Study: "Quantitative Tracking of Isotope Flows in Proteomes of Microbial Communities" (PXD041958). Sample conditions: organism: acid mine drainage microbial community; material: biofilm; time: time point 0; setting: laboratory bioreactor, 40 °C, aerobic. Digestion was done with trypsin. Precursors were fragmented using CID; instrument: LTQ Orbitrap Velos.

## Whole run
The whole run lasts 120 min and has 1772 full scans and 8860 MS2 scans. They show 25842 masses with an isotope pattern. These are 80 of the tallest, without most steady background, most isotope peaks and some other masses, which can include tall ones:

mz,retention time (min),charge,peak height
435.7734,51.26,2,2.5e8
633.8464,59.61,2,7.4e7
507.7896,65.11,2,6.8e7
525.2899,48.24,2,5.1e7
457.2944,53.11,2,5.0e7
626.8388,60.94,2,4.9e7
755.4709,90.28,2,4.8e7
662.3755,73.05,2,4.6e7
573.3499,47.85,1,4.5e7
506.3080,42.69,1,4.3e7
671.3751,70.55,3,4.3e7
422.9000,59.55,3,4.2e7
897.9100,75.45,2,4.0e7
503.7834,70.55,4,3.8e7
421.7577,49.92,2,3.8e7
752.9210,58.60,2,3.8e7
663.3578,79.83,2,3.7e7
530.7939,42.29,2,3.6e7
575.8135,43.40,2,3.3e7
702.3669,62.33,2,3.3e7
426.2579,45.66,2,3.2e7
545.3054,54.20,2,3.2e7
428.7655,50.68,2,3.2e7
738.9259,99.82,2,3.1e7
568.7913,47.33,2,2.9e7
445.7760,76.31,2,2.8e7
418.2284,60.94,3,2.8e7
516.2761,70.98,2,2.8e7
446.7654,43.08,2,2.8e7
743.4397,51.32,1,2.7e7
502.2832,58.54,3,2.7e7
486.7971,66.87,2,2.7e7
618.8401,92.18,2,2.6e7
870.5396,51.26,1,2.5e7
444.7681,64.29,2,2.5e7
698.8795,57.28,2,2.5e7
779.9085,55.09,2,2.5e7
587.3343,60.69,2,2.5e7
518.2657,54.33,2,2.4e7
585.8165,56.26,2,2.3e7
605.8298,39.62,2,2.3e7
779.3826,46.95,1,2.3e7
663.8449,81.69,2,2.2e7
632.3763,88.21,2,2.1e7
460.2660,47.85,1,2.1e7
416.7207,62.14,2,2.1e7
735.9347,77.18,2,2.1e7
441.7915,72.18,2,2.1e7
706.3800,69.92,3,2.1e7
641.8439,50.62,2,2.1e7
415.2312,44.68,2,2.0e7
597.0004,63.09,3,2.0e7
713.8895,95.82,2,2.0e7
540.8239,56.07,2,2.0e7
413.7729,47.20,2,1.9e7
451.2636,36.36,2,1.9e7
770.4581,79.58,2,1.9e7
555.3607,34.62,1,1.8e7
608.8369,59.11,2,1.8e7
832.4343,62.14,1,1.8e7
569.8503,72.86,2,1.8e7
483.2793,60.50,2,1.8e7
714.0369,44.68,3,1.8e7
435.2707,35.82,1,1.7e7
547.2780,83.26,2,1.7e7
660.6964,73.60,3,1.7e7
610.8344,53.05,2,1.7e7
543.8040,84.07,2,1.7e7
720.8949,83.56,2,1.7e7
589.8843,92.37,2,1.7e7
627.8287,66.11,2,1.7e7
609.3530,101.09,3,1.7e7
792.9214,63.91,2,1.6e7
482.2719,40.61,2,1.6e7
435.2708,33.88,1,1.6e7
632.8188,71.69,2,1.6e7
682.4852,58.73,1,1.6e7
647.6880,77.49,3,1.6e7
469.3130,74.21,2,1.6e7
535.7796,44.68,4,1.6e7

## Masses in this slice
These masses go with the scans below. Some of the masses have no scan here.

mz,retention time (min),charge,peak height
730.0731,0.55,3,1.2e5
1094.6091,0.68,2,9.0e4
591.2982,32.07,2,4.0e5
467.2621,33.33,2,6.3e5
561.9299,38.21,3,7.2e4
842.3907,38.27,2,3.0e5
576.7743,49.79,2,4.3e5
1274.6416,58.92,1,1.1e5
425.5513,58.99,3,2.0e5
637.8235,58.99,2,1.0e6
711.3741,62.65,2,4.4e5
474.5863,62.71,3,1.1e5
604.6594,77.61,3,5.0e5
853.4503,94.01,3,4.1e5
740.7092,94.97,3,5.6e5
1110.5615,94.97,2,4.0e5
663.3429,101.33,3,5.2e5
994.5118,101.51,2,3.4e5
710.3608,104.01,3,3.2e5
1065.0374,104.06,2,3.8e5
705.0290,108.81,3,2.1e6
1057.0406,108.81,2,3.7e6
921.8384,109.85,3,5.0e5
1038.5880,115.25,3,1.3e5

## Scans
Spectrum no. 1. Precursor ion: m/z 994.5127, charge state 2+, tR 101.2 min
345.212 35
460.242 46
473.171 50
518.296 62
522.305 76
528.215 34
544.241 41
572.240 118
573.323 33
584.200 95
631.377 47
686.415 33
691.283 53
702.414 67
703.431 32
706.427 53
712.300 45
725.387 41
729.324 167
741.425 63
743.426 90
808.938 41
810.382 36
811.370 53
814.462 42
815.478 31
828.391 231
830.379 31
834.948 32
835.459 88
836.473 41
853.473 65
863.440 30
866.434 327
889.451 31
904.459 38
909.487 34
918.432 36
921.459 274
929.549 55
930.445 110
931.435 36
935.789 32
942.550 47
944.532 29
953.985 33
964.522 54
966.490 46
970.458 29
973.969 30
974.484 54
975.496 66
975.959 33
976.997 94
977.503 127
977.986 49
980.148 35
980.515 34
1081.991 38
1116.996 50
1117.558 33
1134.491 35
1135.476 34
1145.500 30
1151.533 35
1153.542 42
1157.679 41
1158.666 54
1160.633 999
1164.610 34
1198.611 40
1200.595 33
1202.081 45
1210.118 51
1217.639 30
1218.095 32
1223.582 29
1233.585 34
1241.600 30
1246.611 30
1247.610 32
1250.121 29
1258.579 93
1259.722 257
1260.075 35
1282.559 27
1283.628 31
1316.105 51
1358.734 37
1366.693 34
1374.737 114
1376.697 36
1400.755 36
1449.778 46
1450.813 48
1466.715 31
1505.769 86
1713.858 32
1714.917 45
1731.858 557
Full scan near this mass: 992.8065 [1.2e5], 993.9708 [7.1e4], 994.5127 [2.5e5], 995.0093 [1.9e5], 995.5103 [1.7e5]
Peak labels: 1160.633 [y10] | 1731.858 [y15] | 866.434 [y15^2] | 921.459 [y16-H2O^2] | 1259.722 [y11] | 828.391 [b7] | 729.324 [b6] | 572.240 [internal PEMDV] | 1374.737 [y12] | 835.459 [y7] | 1505.769 [y13] | 522.305 [y4] | 964.522 [y8] | 706.427 [y6] | 811.370 [b7-NH3] | 473.171 [internal PEMD] | 712.300 [b6-NH3] | 1153.542 [b10] | 810.382 [b7-H2O] | 1713.858 [y15-H2O] | 1466.715 [b13]
Possible peptides:
1) KQPEMDVPVEEALSLFR (99%)

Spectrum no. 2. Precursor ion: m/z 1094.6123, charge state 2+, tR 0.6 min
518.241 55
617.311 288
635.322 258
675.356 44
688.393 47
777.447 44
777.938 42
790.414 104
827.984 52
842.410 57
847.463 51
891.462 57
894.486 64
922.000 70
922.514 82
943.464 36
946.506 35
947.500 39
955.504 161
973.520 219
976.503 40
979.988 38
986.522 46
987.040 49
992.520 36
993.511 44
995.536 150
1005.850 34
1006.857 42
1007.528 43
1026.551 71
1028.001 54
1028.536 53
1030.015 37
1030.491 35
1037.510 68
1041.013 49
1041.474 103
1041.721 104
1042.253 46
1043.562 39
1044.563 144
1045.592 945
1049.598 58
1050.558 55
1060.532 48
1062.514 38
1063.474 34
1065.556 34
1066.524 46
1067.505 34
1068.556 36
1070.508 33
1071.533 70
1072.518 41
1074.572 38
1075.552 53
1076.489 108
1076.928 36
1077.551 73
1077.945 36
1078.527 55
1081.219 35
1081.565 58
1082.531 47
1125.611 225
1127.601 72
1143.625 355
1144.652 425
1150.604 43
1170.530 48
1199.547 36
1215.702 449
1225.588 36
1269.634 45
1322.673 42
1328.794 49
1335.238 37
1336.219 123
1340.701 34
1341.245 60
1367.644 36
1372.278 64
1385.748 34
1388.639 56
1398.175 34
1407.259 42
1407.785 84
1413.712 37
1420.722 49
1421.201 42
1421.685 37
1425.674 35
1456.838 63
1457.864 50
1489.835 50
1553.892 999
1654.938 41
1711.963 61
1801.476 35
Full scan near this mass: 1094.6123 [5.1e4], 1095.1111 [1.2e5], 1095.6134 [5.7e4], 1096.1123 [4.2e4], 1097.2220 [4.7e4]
Peak labels: 1553.892 [y14] | 1045.592 [y9] | 1215.702 [y11] | 1144.652 [y10] | 1143.625 [b11] | 617.311 [b6-H2O] | 635.322 [b6] | 1125.611 [b11-H2O] | 973.520 [b9] | 955.504 [b9-H2O] | 995.536 [y18^2] | 1044.563 [b10] | 1026.551 [b10-H2O] | 922.000 [y17^2] | 1456.838 [y13] | 1711.963 [y16] | 842.410 [b8-H2O] | 827.984 [y15^2] | 847.463 [y16-H2O^2] | 987.040 [y18-NH3^2] | 1328.794 [y12] | 688.393 [y6] | 986.522 [y18-H2O^2] | 777.447 [y14^2] | 1654.938 [y15]
Possible peptides:
1) VVFMGTPQIAVPFLEALVEK (99%)

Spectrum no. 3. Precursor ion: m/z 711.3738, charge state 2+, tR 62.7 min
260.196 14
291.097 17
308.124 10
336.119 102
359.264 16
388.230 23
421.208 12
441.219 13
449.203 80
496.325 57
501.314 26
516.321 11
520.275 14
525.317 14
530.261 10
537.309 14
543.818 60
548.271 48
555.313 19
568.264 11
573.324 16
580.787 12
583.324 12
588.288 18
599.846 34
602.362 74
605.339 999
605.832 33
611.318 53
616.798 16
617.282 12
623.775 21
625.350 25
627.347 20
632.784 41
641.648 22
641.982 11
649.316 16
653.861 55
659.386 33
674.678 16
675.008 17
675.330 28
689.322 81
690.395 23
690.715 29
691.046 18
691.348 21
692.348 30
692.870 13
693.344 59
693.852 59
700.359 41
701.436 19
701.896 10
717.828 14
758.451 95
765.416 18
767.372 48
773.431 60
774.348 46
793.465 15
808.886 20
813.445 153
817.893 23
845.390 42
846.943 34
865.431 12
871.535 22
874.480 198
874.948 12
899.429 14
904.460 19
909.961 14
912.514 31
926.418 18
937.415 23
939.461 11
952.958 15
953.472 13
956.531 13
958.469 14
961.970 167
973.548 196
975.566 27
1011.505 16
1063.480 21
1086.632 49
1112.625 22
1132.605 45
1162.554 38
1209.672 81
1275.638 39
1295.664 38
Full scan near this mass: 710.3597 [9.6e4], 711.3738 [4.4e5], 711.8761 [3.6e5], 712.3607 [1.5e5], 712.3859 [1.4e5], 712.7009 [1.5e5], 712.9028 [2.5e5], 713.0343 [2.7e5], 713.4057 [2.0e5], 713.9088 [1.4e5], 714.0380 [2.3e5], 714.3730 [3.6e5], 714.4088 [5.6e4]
Peak labels: 874.480 [y7] | 973.548 [y8] | 336.119 [b3] | 449.203 [b4] | 543.818 [y9^2] | 773.431 [y6] | 496.325 [y4] | 653.861 [y11^2] | 1086.632 [y9] | 548.271 [b5] | 1275.638 [b11] | 1162.554 [b10] | 659.386 [y5] | 625.350 [y10^2] | 1063.480 [b9] | 926.418 [b8] | 359.264 [y3] | 649.316 [b6] | 260.196 [y2] | 520.275 [a5] | 956.531 [y8-NH3] | 421.208 [a4] | 308.124 [a3] | 530.261 [b5-H2O]
Possible peptides:
1) DGYIVTNYHVIK (99%)

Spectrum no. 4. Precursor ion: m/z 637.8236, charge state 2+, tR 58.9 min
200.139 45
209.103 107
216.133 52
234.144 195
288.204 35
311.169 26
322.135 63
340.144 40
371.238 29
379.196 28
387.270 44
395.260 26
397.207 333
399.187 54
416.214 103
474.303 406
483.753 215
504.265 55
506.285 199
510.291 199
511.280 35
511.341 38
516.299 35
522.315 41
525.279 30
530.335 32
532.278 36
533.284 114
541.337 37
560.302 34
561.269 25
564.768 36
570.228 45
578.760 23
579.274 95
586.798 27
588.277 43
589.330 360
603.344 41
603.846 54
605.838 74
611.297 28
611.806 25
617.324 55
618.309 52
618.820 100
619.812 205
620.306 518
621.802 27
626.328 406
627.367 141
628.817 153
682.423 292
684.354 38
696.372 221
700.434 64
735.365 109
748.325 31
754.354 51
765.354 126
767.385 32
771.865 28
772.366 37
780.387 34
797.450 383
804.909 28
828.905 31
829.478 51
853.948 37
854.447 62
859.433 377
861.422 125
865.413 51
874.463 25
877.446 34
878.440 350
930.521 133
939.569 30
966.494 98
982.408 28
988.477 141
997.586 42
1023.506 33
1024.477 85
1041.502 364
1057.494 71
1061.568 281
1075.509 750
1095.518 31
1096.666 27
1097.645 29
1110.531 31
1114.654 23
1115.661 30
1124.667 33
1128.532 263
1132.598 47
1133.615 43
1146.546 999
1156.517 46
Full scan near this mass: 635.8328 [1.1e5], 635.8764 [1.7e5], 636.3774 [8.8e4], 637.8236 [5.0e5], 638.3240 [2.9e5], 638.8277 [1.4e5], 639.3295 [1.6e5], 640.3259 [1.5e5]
Peak labels: 1146.546 [y9] | 1075.509 [y8] | 859.433 [y6] | 1041.502 [b8] | 878.440 [b7] | 397.207 [y3] | 1128.532 [b9] | 696.372 [y5] | 510.291 [y4] | 234.144 [y2] | 628.817 [precursor-H2O^2] | 988.477 [y7] | 765.354 [b6] | 416.214 [b4] | 579.274 [b5] | 1024.477 [b8-NH3] | 1057.494 [y8-H2O] | 399.187 [b4-NH3] | 216.133 [y2-H2O] | 200.139 [b2] | 564.768 [b9^2] | 748.325 [b6-NH3] | 1110.531 [b9-H2O] | 379.196 [y3-H2O] | 561.269 [b5-H2O]
Possible peptides:
1) KASEYWLYSK (99%)

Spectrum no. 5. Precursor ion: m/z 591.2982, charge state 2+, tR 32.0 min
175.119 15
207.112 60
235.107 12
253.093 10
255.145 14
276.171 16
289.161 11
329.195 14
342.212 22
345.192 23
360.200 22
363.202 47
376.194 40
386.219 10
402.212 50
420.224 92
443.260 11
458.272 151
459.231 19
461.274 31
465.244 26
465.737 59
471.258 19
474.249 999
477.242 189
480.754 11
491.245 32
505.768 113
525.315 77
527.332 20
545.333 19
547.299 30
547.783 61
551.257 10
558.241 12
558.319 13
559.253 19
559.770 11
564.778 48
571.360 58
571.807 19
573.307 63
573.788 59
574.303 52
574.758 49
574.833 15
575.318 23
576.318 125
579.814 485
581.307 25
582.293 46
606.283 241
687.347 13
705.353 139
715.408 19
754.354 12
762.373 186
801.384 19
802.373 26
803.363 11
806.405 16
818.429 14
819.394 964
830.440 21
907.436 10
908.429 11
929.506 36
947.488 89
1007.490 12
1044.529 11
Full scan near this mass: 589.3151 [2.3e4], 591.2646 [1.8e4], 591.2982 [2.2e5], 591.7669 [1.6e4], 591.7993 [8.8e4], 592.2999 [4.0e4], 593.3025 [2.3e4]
Peak labels: 474.249 [y9^2] | 819.394 [y8] | 606.283 [y5] | 477.242 [b5] | 762.373 [y7] | 705.353 [b7] | 576.318 [b6] | 420.224 [b4] | 947.488 [y9] | 547.783 [y10^2] | 207.112 [a2] | 465.737 [y9-NH3^2] | 402.212 [b4-H2O] | 363.202 [b3] | 582.293 [precursor-H2O^2] | 376.194 [y3] | 802.373 [y8-NH3] | 465.244 [y9-H2O^2] | 345.192 [b3-H2O] | 342.212 [internal KGGV] | 459.231 [b5-H2O] | 801.384 [y8-H2O] | 276.171 [internal FK] | 806.405 [b8] | 175.119 [y1] | 687.347 [b7-H2O] | 235.107 [b2] | 289.161 [y2]
Possible peptides:
1) SFKGGVETSNR (99%)

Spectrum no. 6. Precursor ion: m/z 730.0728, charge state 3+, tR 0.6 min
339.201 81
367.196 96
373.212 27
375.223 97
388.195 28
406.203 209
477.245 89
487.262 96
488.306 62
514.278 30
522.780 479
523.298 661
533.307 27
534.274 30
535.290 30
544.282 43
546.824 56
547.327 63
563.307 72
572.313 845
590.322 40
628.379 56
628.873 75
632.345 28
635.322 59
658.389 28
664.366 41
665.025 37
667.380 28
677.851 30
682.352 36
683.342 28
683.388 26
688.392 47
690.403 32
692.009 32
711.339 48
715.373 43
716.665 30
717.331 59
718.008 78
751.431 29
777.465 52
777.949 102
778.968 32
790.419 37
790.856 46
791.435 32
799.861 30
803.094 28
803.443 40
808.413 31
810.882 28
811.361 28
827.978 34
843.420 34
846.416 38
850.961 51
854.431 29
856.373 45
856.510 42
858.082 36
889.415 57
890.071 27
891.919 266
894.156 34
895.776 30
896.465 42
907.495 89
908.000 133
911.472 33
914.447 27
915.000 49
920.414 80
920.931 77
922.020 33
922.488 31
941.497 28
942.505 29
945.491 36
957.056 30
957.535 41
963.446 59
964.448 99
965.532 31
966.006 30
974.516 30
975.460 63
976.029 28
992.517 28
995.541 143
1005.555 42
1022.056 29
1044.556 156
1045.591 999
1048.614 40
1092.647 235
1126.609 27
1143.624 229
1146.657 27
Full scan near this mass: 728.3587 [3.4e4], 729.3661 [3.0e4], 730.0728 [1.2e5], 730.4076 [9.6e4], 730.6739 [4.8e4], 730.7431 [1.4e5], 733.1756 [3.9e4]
The same neutral mass as scan 2, at another charge and at about the same time. Recurring here: that scan's b10, b11, y6, y9, y14^2, y15^2, y17^2 and y18^2.
Peak labels: 1045.591 [y9] | 523.298 [y9^2] | 1143.624 [b11] | 1044.556 [b10] | 995.541 [y18^2] | 375.223 [y3] | 477.245 [b4] | 339.201 [internal PQI] | 488.306 [y4] | 635.322 [b6] | 777.465 [y14^2] | 688.392 [y6] | 843.420 [b8-NH3] | 827.978 [y15^2] | 922.020 [y17^2] | 534.274 [b5] | 1126.609 [b11-NH3]
Possible peptides:
1) VVFMGTPQIAVPFLEALVEK (99%)

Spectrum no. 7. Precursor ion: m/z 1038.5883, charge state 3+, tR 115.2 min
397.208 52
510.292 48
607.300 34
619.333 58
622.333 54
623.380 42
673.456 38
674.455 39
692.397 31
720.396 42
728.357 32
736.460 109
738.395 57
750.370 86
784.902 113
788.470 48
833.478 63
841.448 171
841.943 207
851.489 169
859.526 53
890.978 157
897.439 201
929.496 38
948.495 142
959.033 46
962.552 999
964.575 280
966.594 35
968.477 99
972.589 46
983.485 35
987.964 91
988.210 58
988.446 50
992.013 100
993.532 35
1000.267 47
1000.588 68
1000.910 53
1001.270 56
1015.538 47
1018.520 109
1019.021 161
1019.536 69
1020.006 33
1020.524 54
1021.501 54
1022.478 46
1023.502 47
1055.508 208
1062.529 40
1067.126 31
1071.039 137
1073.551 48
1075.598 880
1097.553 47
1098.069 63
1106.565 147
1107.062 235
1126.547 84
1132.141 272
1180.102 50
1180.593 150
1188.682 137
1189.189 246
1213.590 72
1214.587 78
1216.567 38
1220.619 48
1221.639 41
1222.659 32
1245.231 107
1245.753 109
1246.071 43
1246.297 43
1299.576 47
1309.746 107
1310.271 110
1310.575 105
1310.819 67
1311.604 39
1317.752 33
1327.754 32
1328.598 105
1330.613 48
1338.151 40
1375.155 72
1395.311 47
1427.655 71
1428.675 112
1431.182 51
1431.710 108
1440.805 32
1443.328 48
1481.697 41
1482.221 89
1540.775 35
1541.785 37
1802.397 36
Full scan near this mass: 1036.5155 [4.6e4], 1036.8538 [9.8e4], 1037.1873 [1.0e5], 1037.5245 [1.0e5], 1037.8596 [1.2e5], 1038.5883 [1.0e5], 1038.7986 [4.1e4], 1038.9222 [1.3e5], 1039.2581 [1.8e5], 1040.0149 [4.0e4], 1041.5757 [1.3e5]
Peak labels: 962.552 [y26^3] | 1075.598 [y19^2] | 964.575 [b9] | 1132.141 [y20^2] | 1189.189 [y21^2 iso1] | 851.489 [b8] | 1188.682 [y21^2] | 1245.231 [y22^2] | 1309.746 [y23^2] | 833.478 [b8-H2O] | 859.526 [y8] | 397.208 [internal PGLE] | 510.292 [internal PGLEI] | 1443.328 [y26^2] | 623.380 [internal PGLEIL] | 720.396 [b7-H2O] | 673.456 [y6] | 1440.805 [b26^2]
Possible peptides:
1) N(+0.98)IPGLEILLPHQ(+0.98)VNPYDLLIADKVLVSK (70%)
2) N(+0.98)IPGLEILLPHQVN(+0.98)PYDLLIADKVLVSK (15%)

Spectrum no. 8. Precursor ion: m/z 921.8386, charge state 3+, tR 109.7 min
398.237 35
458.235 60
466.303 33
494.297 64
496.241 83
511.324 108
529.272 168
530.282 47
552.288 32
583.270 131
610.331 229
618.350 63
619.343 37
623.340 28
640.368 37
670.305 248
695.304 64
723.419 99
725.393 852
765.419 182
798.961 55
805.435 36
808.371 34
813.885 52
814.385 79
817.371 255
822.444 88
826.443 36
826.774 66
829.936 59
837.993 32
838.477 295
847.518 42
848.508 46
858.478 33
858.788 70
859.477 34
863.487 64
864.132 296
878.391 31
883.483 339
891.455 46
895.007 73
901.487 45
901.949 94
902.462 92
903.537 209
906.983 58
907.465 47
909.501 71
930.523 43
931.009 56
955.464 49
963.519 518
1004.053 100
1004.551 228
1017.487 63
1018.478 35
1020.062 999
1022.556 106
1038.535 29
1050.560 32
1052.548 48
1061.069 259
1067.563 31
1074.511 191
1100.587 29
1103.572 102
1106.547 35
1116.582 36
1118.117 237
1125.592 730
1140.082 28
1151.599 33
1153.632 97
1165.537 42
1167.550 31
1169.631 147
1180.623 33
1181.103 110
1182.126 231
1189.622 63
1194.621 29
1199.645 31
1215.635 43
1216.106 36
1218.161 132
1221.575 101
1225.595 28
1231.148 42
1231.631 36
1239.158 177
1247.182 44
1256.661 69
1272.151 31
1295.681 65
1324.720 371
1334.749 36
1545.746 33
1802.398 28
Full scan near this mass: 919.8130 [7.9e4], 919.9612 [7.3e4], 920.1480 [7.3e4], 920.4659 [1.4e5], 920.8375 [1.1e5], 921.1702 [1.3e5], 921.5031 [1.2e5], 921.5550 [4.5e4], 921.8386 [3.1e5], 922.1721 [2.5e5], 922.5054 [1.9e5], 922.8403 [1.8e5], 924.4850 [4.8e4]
Peak labels: 1020.062 [b18^2] | 725.393 [y7] | 963.519 [b17^2] | 1324.720 [b24^2] | 838.477 [y8] | 1118.117 [b20^2] | 610.331 [y6-H2O] | 529.272 [y5] | 1218.161 [b22^2] | 1153.632 [b21^2] | 863.487 [b15^2] | 618.350 [b11-H2O^2] | 458.235 [y4] | 798.961 [b14^2] | 901.487 [y17-H2O^2] | 805.435 [y15^2]
Possible peptides:
1) LLYPVKDDIPVMLVEEALPVAEGRP (90%)

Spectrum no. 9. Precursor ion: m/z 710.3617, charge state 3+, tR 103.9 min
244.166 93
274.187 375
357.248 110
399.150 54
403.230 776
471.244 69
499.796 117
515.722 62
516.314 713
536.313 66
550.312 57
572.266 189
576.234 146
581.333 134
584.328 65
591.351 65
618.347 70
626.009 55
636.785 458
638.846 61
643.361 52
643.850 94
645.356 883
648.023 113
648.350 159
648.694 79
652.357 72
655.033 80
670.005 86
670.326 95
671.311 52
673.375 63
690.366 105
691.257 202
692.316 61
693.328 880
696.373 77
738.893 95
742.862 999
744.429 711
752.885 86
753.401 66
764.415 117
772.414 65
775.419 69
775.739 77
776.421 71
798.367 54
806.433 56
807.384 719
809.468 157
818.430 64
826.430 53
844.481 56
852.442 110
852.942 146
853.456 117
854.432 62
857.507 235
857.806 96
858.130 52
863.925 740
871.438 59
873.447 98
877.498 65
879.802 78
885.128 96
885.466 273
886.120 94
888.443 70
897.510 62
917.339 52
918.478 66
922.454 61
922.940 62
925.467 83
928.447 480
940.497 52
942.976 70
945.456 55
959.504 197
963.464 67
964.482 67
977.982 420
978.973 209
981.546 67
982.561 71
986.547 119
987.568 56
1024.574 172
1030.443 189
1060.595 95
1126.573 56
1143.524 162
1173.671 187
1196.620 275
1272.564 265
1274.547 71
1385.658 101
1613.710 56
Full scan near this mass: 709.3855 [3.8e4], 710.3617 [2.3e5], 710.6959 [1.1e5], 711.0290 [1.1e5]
Peak labels: 645.356 [y5] | 403.230 [y3] | 516.314 [y4] | 744.429 [y6] | 274.187 [y2] | 1272.564 [b11] | 857.507 [y7] | 691.257 [b6] | 1030.443 [b9] | 1143.524 [b10] | 576.234 [b5] | 986.547 [y8] | 1385.658 [b12] | 471.244 [internal ELVE] | 826.430 [y14-NH3^2]
Possible peptides:
1) VDM(+15.99)VDDPELLELVELEVR (99%)

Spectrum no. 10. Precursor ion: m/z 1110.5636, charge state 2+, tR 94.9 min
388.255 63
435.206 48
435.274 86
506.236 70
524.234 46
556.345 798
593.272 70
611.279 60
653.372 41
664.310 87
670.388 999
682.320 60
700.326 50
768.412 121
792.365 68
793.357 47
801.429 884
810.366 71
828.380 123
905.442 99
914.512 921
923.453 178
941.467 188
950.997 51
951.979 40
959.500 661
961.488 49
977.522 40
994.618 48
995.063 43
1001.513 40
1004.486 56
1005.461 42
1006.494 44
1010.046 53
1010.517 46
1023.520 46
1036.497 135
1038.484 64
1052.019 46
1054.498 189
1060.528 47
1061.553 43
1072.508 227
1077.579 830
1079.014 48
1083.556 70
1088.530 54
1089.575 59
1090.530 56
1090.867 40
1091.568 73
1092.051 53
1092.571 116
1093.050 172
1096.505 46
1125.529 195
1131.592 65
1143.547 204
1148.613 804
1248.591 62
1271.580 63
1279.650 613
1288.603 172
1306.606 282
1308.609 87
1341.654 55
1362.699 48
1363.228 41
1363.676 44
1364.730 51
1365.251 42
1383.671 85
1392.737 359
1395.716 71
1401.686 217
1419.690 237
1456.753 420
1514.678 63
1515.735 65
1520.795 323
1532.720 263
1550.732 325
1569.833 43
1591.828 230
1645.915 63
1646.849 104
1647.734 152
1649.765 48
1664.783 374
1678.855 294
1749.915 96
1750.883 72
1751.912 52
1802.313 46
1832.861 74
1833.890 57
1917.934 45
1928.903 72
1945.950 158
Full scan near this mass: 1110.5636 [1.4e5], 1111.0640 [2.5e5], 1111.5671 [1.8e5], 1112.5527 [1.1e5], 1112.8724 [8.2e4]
Peak labels: 670.388 [y6] | 914.512 [y8] | 801.429 [y7] | 1077.579 [y9] | 1148.613 [y10] | 556.345 [y5] | 959.500 [y18^2] | 1279.650 [y11] | 1664.783 [b17] | 1392.737 [y12] | 1550.732 [b16] | 1520.795 [y13] | 1678.855 [y15] | 1306.606 [b14] | 1532.720 [b16-H2O] | 1419.690 [b15] | 1591.828 [y14] | 1072.508 [b12] | 1401.686 [b15-H2O] | 1143.547 [b13] | 1125.529 [b13-H2O] | 1054.498 [b12-H2O] | 941.467 [b11] | 923.453 [b11-H2O] | 1288.603 [b14-H2O] | 1945.950 [b20] | 828.380 [b10] | 1749.915 [y16] | 1832.861 [b19] | 810.366 [b10-H2O] | 1131.592 [y10-NH3] | 388.255 [y3] | 611.279 [b8-H2O] | 682.320 [b9-H2O] | 700.326 [b9] | 1001.513 [y19-NH3^2]
Possible peptides:
1) GGSTPAASAQLMAYLMNPAIQK (99%)

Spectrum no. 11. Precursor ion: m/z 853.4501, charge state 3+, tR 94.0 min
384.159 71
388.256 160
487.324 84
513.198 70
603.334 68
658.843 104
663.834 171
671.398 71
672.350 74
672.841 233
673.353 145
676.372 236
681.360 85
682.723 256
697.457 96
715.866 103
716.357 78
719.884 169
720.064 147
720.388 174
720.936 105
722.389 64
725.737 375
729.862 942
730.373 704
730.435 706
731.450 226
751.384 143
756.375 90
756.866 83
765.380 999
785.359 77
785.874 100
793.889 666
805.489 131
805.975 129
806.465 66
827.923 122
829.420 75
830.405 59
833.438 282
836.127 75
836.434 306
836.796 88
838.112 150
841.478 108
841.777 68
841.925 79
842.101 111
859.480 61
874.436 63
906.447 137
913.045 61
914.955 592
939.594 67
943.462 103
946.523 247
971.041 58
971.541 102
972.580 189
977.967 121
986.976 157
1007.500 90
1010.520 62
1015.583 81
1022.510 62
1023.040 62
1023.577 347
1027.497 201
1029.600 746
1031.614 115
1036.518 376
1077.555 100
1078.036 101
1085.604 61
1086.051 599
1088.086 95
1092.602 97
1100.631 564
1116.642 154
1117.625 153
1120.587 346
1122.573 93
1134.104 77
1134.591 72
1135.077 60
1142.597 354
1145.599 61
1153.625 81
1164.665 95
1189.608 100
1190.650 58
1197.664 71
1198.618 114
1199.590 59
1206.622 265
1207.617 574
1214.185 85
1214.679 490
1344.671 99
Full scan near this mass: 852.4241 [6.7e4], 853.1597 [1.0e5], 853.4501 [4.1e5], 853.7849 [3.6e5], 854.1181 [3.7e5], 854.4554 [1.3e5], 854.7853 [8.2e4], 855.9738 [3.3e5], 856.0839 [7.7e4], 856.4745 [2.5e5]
Peak labels: no ion series assigned
Possible peptides: no confident match

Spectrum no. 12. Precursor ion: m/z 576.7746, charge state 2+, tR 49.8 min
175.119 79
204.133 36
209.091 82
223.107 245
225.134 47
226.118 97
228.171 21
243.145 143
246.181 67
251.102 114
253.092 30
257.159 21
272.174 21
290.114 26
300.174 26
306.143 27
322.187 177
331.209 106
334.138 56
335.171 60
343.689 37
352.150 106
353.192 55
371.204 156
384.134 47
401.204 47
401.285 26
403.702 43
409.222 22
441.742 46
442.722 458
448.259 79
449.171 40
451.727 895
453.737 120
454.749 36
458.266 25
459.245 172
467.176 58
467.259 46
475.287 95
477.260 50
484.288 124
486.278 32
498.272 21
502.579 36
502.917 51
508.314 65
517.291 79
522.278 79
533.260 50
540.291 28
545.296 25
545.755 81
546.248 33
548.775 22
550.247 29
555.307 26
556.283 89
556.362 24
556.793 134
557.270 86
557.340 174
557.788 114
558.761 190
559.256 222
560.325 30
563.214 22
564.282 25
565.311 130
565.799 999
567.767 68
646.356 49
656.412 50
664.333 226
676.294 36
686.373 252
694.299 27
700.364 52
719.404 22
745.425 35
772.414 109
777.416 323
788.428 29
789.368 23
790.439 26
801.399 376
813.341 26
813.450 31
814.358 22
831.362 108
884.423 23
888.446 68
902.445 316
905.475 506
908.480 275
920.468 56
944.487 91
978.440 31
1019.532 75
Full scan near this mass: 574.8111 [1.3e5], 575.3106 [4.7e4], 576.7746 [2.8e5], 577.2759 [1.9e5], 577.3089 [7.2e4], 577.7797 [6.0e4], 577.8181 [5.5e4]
Peak labels: 451.727 [y7^2] | 442.722 [y7-H2O^2] | 801.399 [y6] | 902.445 [y7] | 686.373 [y5] | 223.107 [a2] | 322.187 [y2] | 459.245 [y3] | 251.102 [b2] | 831.362 [b7] | 352.150 [b3] | 175.119 [y1] | 567.767 [precursor-H2O^2] | 467.176 [b4] | 334.138 [b3-H2O] | 533.260 [y8^2] | 401.204 [y6^2] | 449.171 [b4-H2O] | 343.689 [y5^2] | 676.294 [b6-H2O] | 694.299 [b6] | 555.307 [y4-NH3] | 563.214 [b5-H2O]
Possible peptides:
1) SYTN(+0.98)NIHFR (99%)

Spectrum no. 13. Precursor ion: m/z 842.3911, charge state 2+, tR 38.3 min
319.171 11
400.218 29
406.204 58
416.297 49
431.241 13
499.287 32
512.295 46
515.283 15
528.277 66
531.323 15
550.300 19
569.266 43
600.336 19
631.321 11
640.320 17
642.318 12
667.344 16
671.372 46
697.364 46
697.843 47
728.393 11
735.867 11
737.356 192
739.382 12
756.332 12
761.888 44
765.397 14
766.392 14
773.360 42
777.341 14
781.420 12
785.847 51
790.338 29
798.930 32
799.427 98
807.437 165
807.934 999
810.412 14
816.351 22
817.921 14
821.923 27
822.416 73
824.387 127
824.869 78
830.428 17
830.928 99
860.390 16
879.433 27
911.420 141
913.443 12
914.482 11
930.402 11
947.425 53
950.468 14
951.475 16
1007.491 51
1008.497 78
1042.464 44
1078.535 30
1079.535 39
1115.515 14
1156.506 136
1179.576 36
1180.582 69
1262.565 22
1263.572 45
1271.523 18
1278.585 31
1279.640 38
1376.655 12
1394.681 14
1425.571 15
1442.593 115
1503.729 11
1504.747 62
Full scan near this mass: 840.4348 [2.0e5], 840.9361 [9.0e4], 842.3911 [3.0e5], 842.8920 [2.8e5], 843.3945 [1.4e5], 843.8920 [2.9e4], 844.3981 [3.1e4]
Peak labels: 737.356 [y7] | 911.420 [y9] | 1156.506 [y11] | 824.387 [y8] | 1442.593 [y14] | 528.277 [b5] | 406.204 [y4] | 947.425 [b9] | 785.847 [y15^2] | 1042.464 [y10] | 569.266 [y5] | 773.360 [b7] | 1278.585 [b12] | 1271.523 [y12] | 860.390 [b8] | 1425.571 [y14-NH3] | 1115.515 [b11] | 777.341 [y15-NH3^2] | 642.318 [b6] | 756.332 [b7-NH3] | 319.171 [y3] | 930.402 [b9-NH3]
Possible peptides:
1) LKGNDNMSSPAYSSGR (99%)

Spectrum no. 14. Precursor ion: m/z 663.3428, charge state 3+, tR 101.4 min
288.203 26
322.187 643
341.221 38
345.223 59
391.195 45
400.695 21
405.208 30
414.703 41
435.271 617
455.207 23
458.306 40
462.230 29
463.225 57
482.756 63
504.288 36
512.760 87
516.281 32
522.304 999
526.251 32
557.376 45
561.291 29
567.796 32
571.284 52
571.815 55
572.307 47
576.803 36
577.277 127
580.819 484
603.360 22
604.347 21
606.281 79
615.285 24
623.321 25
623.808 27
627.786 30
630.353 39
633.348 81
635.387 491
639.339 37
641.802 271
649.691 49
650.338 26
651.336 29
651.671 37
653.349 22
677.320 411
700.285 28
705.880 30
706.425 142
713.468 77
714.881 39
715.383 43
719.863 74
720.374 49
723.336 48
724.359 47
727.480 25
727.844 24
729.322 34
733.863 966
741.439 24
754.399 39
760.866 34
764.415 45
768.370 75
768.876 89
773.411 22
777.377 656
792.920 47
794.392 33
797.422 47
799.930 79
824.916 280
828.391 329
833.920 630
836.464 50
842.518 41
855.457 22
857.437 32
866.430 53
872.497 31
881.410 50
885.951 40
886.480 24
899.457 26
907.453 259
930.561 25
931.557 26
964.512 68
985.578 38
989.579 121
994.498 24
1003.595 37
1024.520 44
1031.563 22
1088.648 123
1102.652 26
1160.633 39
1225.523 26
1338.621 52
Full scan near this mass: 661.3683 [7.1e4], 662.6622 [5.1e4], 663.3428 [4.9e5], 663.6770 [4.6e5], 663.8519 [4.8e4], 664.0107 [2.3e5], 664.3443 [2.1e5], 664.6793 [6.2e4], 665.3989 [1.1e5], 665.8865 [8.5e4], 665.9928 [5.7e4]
The same neutral mass as scan 1, at another charge and at about the same time. Recurring here: that scan's b6, b7, y4, y6, y8, y10 and y15^2.
Peak labels: 522.304 [y4] | 733.863 [b13^2] | 777.377 [b14^2] | 322.187 [y2] | 833.920 [b15^2] | 435.271 [y3] | 635.387 [y5] | 580.819 [y10^2] | 677.320 [b12^2] | 828.391 [b7] | 824.916 [b15-H2O^2] | 641.802 [b11^2] | 907.453 [b16^2] | 706.425 [y6] | 577.277 [b10^2] | 768.876 [b14-H2O^2 iso1] | 512.760 [b9^2] | 768.370 [b14-H2O^2] | 964.512 [y8] | 482.756 [y8^2] | 463.225 [b8^2] | 571.815 [y10-H2O^2] | 866.430 [y15^2] | 572.307 [y10-NH3^2] | 1024.520 [b9] | 414.703 [b7^2] | 630.353 [y11^2] | 1160.633 [y10] | 504.288 [y4-H2O] | 729.322 [b6] | 526.251 [internal PVEEA]
Possible peptides:
1) KQPEMDVPVEEALSLFR (99%)

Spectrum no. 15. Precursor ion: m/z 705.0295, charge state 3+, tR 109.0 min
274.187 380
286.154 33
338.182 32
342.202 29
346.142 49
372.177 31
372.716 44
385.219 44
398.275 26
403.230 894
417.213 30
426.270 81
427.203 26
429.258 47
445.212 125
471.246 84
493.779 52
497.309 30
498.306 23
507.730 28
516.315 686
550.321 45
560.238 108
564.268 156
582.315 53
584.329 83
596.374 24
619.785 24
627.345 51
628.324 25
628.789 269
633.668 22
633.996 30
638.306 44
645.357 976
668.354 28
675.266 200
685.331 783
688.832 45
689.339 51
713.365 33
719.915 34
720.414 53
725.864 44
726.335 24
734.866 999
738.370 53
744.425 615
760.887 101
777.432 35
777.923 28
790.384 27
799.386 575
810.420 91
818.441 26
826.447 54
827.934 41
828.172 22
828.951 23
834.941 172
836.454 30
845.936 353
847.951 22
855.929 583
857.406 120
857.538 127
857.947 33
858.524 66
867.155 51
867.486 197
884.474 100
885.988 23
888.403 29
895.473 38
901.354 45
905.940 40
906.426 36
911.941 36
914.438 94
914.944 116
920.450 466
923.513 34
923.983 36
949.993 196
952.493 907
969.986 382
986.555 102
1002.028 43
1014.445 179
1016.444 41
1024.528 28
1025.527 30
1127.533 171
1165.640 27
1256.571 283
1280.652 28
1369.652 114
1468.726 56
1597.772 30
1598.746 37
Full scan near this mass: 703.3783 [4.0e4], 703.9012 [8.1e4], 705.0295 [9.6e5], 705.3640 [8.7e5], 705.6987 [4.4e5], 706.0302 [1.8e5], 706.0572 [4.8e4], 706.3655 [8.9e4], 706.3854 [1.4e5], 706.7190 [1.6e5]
Compared with scan 9, the neutral mass is about 16.00 Da lighter. Shared peaks include that scan's y2, y3, y4, y5, y6 and y8. Moved by the same mass: that scan's b5 to 560.238, b6 to 675.266, b9 to 1014.445, b10 to 1127.533, b11 to 1256.571.
Peak labels: 645.357 [y5] | 403.230 [y3] | 516.315 [y4] | 744.425 [y6] | 274.187 [y2] | 1256.571 [b11] | 675.266 [b6] | 949.993 [y16^2] | 1014.445 [b9] | 834.941 [y14^2] | 1127.533 [b10] | 445.212 [b4] | 1369.652 [b12] | 560.238 [b5] | 986.555 [y8] | 884.474 [y15^2] | 471.246 [internal ELVE] | 1468.726 [b13] | 720.414 [y12^2 iso1] | 582.315 [internal PELLE] | 493.779 [y8^2] | 627.345 [y5-H2O] | 346.142 [b3] | 429.258 [y7^2] | 901.354 [b8] | 550.321 [y9^2] | 372.716 [y6^2] | 385.219 [y3-H2O] | 777.432 [y13^2] | 719.915 [y12^2] | 372.177 [internal ELE] | 1597.772 [b14] | 417.213 [a4] | 342.202 [internal ELV] | 427.203 [b4-H2O] | 628.324 [y5-NH3] | 498.306 [y4-H2O] | 633.668 [y16^3]
Possible peptides:
1) VDMVDDPELLELVELEVR (99%)

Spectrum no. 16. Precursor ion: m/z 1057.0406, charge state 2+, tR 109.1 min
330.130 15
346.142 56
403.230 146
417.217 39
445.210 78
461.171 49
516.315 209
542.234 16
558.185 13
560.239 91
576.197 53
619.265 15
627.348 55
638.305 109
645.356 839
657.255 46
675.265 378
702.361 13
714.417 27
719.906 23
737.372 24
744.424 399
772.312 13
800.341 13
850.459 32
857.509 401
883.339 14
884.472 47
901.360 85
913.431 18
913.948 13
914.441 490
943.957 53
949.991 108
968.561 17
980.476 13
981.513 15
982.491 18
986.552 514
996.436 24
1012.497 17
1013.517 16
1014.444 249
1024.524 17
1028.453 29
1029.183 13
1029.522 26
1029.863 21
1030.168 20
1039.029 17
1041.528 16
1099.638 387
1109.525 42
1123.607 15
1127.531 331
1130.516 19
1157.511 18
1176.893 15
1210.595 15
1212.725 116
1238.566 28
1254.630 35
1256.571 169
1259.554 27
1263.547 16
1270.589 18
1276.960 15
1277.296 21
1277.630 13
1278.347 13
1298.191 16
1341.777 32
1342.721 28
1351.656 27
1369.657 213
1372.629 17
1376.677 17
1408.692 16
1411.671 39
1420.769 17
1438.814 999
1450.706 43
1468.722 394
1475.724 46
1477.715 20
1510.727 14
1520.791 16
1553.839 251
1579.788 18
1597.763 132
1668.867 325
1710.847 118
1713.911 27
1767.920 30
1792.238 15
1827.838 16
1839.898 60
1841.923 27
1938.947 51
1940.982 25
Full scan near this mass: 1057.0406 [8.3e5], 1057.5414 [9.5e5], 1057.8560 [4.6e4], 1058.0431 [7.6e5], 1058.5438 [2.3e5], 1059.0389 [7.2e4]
The same neutral mass as scan 15, at another charge and at about the same time. Recurring here: that scan's y3, y4, y5, y6, y8, y12^2, y15^2 and y16^2.
Peak labels: 1438.814 [y12] | 645.356 [y5] | 986.552 [y8] | 857.509 [y7] | 744.424 [y6] | 1468.722 [b13] | 1099.638 [y9] | 675.265 [b6] | 1127.531 [b10] | 1668.867 [y14] | 1553.839 [y13] | 1014.444 [b9] | 1369.657 [b12] | 516.315 [y4] | 1256.571 [b11] | 403.230 [y3] | 1597.763 [b14] | 1710.847 [b15] | 1212.725 [y10] | 949.991 [y16^2] | 560.239 [b5] | 901.360 [b8] | 445.210 [b4] | 1839.898 [b16] | 346.142 [b3] | 627.348 [y5-H2O] | 1938.947 [b17] | 461.171 [internal DMVD] | 884.472 [y15^2] | 657.255 [b6-H2O] | 1450.706 [b13-H2O] | 1109.525 [b10-H2O] | 417.217 [a4] | 1767.920 [y15] | 1238.566 [b11-H2O] | 1351.656 [b12-H2O] | 996.436 [b9-H2O] | 719.906 [y12^2] | 330.130 [internal VDD] | 772.312 [b7]
Possible peptides:
1) VDMVDDPELLELVELEVR (99%)

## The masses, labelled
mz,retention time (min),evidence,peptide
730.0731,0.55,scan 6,VVFMGTPQIAVPFLEALVEK
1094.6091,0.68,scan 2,VVFMGTPQIAVPFLEALVEK
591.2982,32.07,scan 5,SFKGGVETSNR
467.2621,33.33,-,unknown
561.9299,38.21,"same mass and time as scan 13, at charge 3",LKGNDNMSSPAYSSGR
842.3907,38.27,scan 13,LKGNDNMSSPAYSSGR
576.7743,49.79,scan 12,SYTN(+0.98)NIHFR
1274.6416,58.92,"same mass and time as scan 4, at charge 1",KASEYWLYSK
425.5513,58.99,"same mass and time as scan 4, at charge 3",KASEYWLYSK
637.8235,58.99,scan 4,KASEYWLYSK
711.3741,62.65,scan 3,DGYIVTNYHVIK
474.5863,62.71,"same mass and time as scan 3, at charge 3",DGYIVTNYHVIK
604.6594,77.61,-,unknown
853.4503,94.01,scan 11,unknown
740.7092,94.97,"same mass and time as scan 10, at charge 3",GGSTPAASAQLMAYLMNPAIQK
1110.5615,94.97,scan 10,GGSTPAASAQLMAYLMNPAIQK
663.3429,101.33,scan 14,KQPEMDVPVEEALSLFR
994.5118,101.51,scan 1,KQPEMDVPVEEALSLFR
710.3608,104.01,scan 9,VDM(+15.99)VDDPELLELVELEVR
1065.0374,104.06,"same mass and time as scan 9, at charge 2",VDM(+15.99)VDDPELLELVELEVR
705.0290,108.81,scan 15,VDMVDDPELLELVELEVR
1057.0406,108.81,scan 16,VDMVDDPELLELVELEVR
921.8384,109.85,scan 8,LLYPVKDDIPVMLVEEALPVAEGRP
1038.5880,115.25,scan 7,N(+0.98)IPGLEILLPHQ(+0.98)VNPYDLLIADKVLVSK (site uncertain)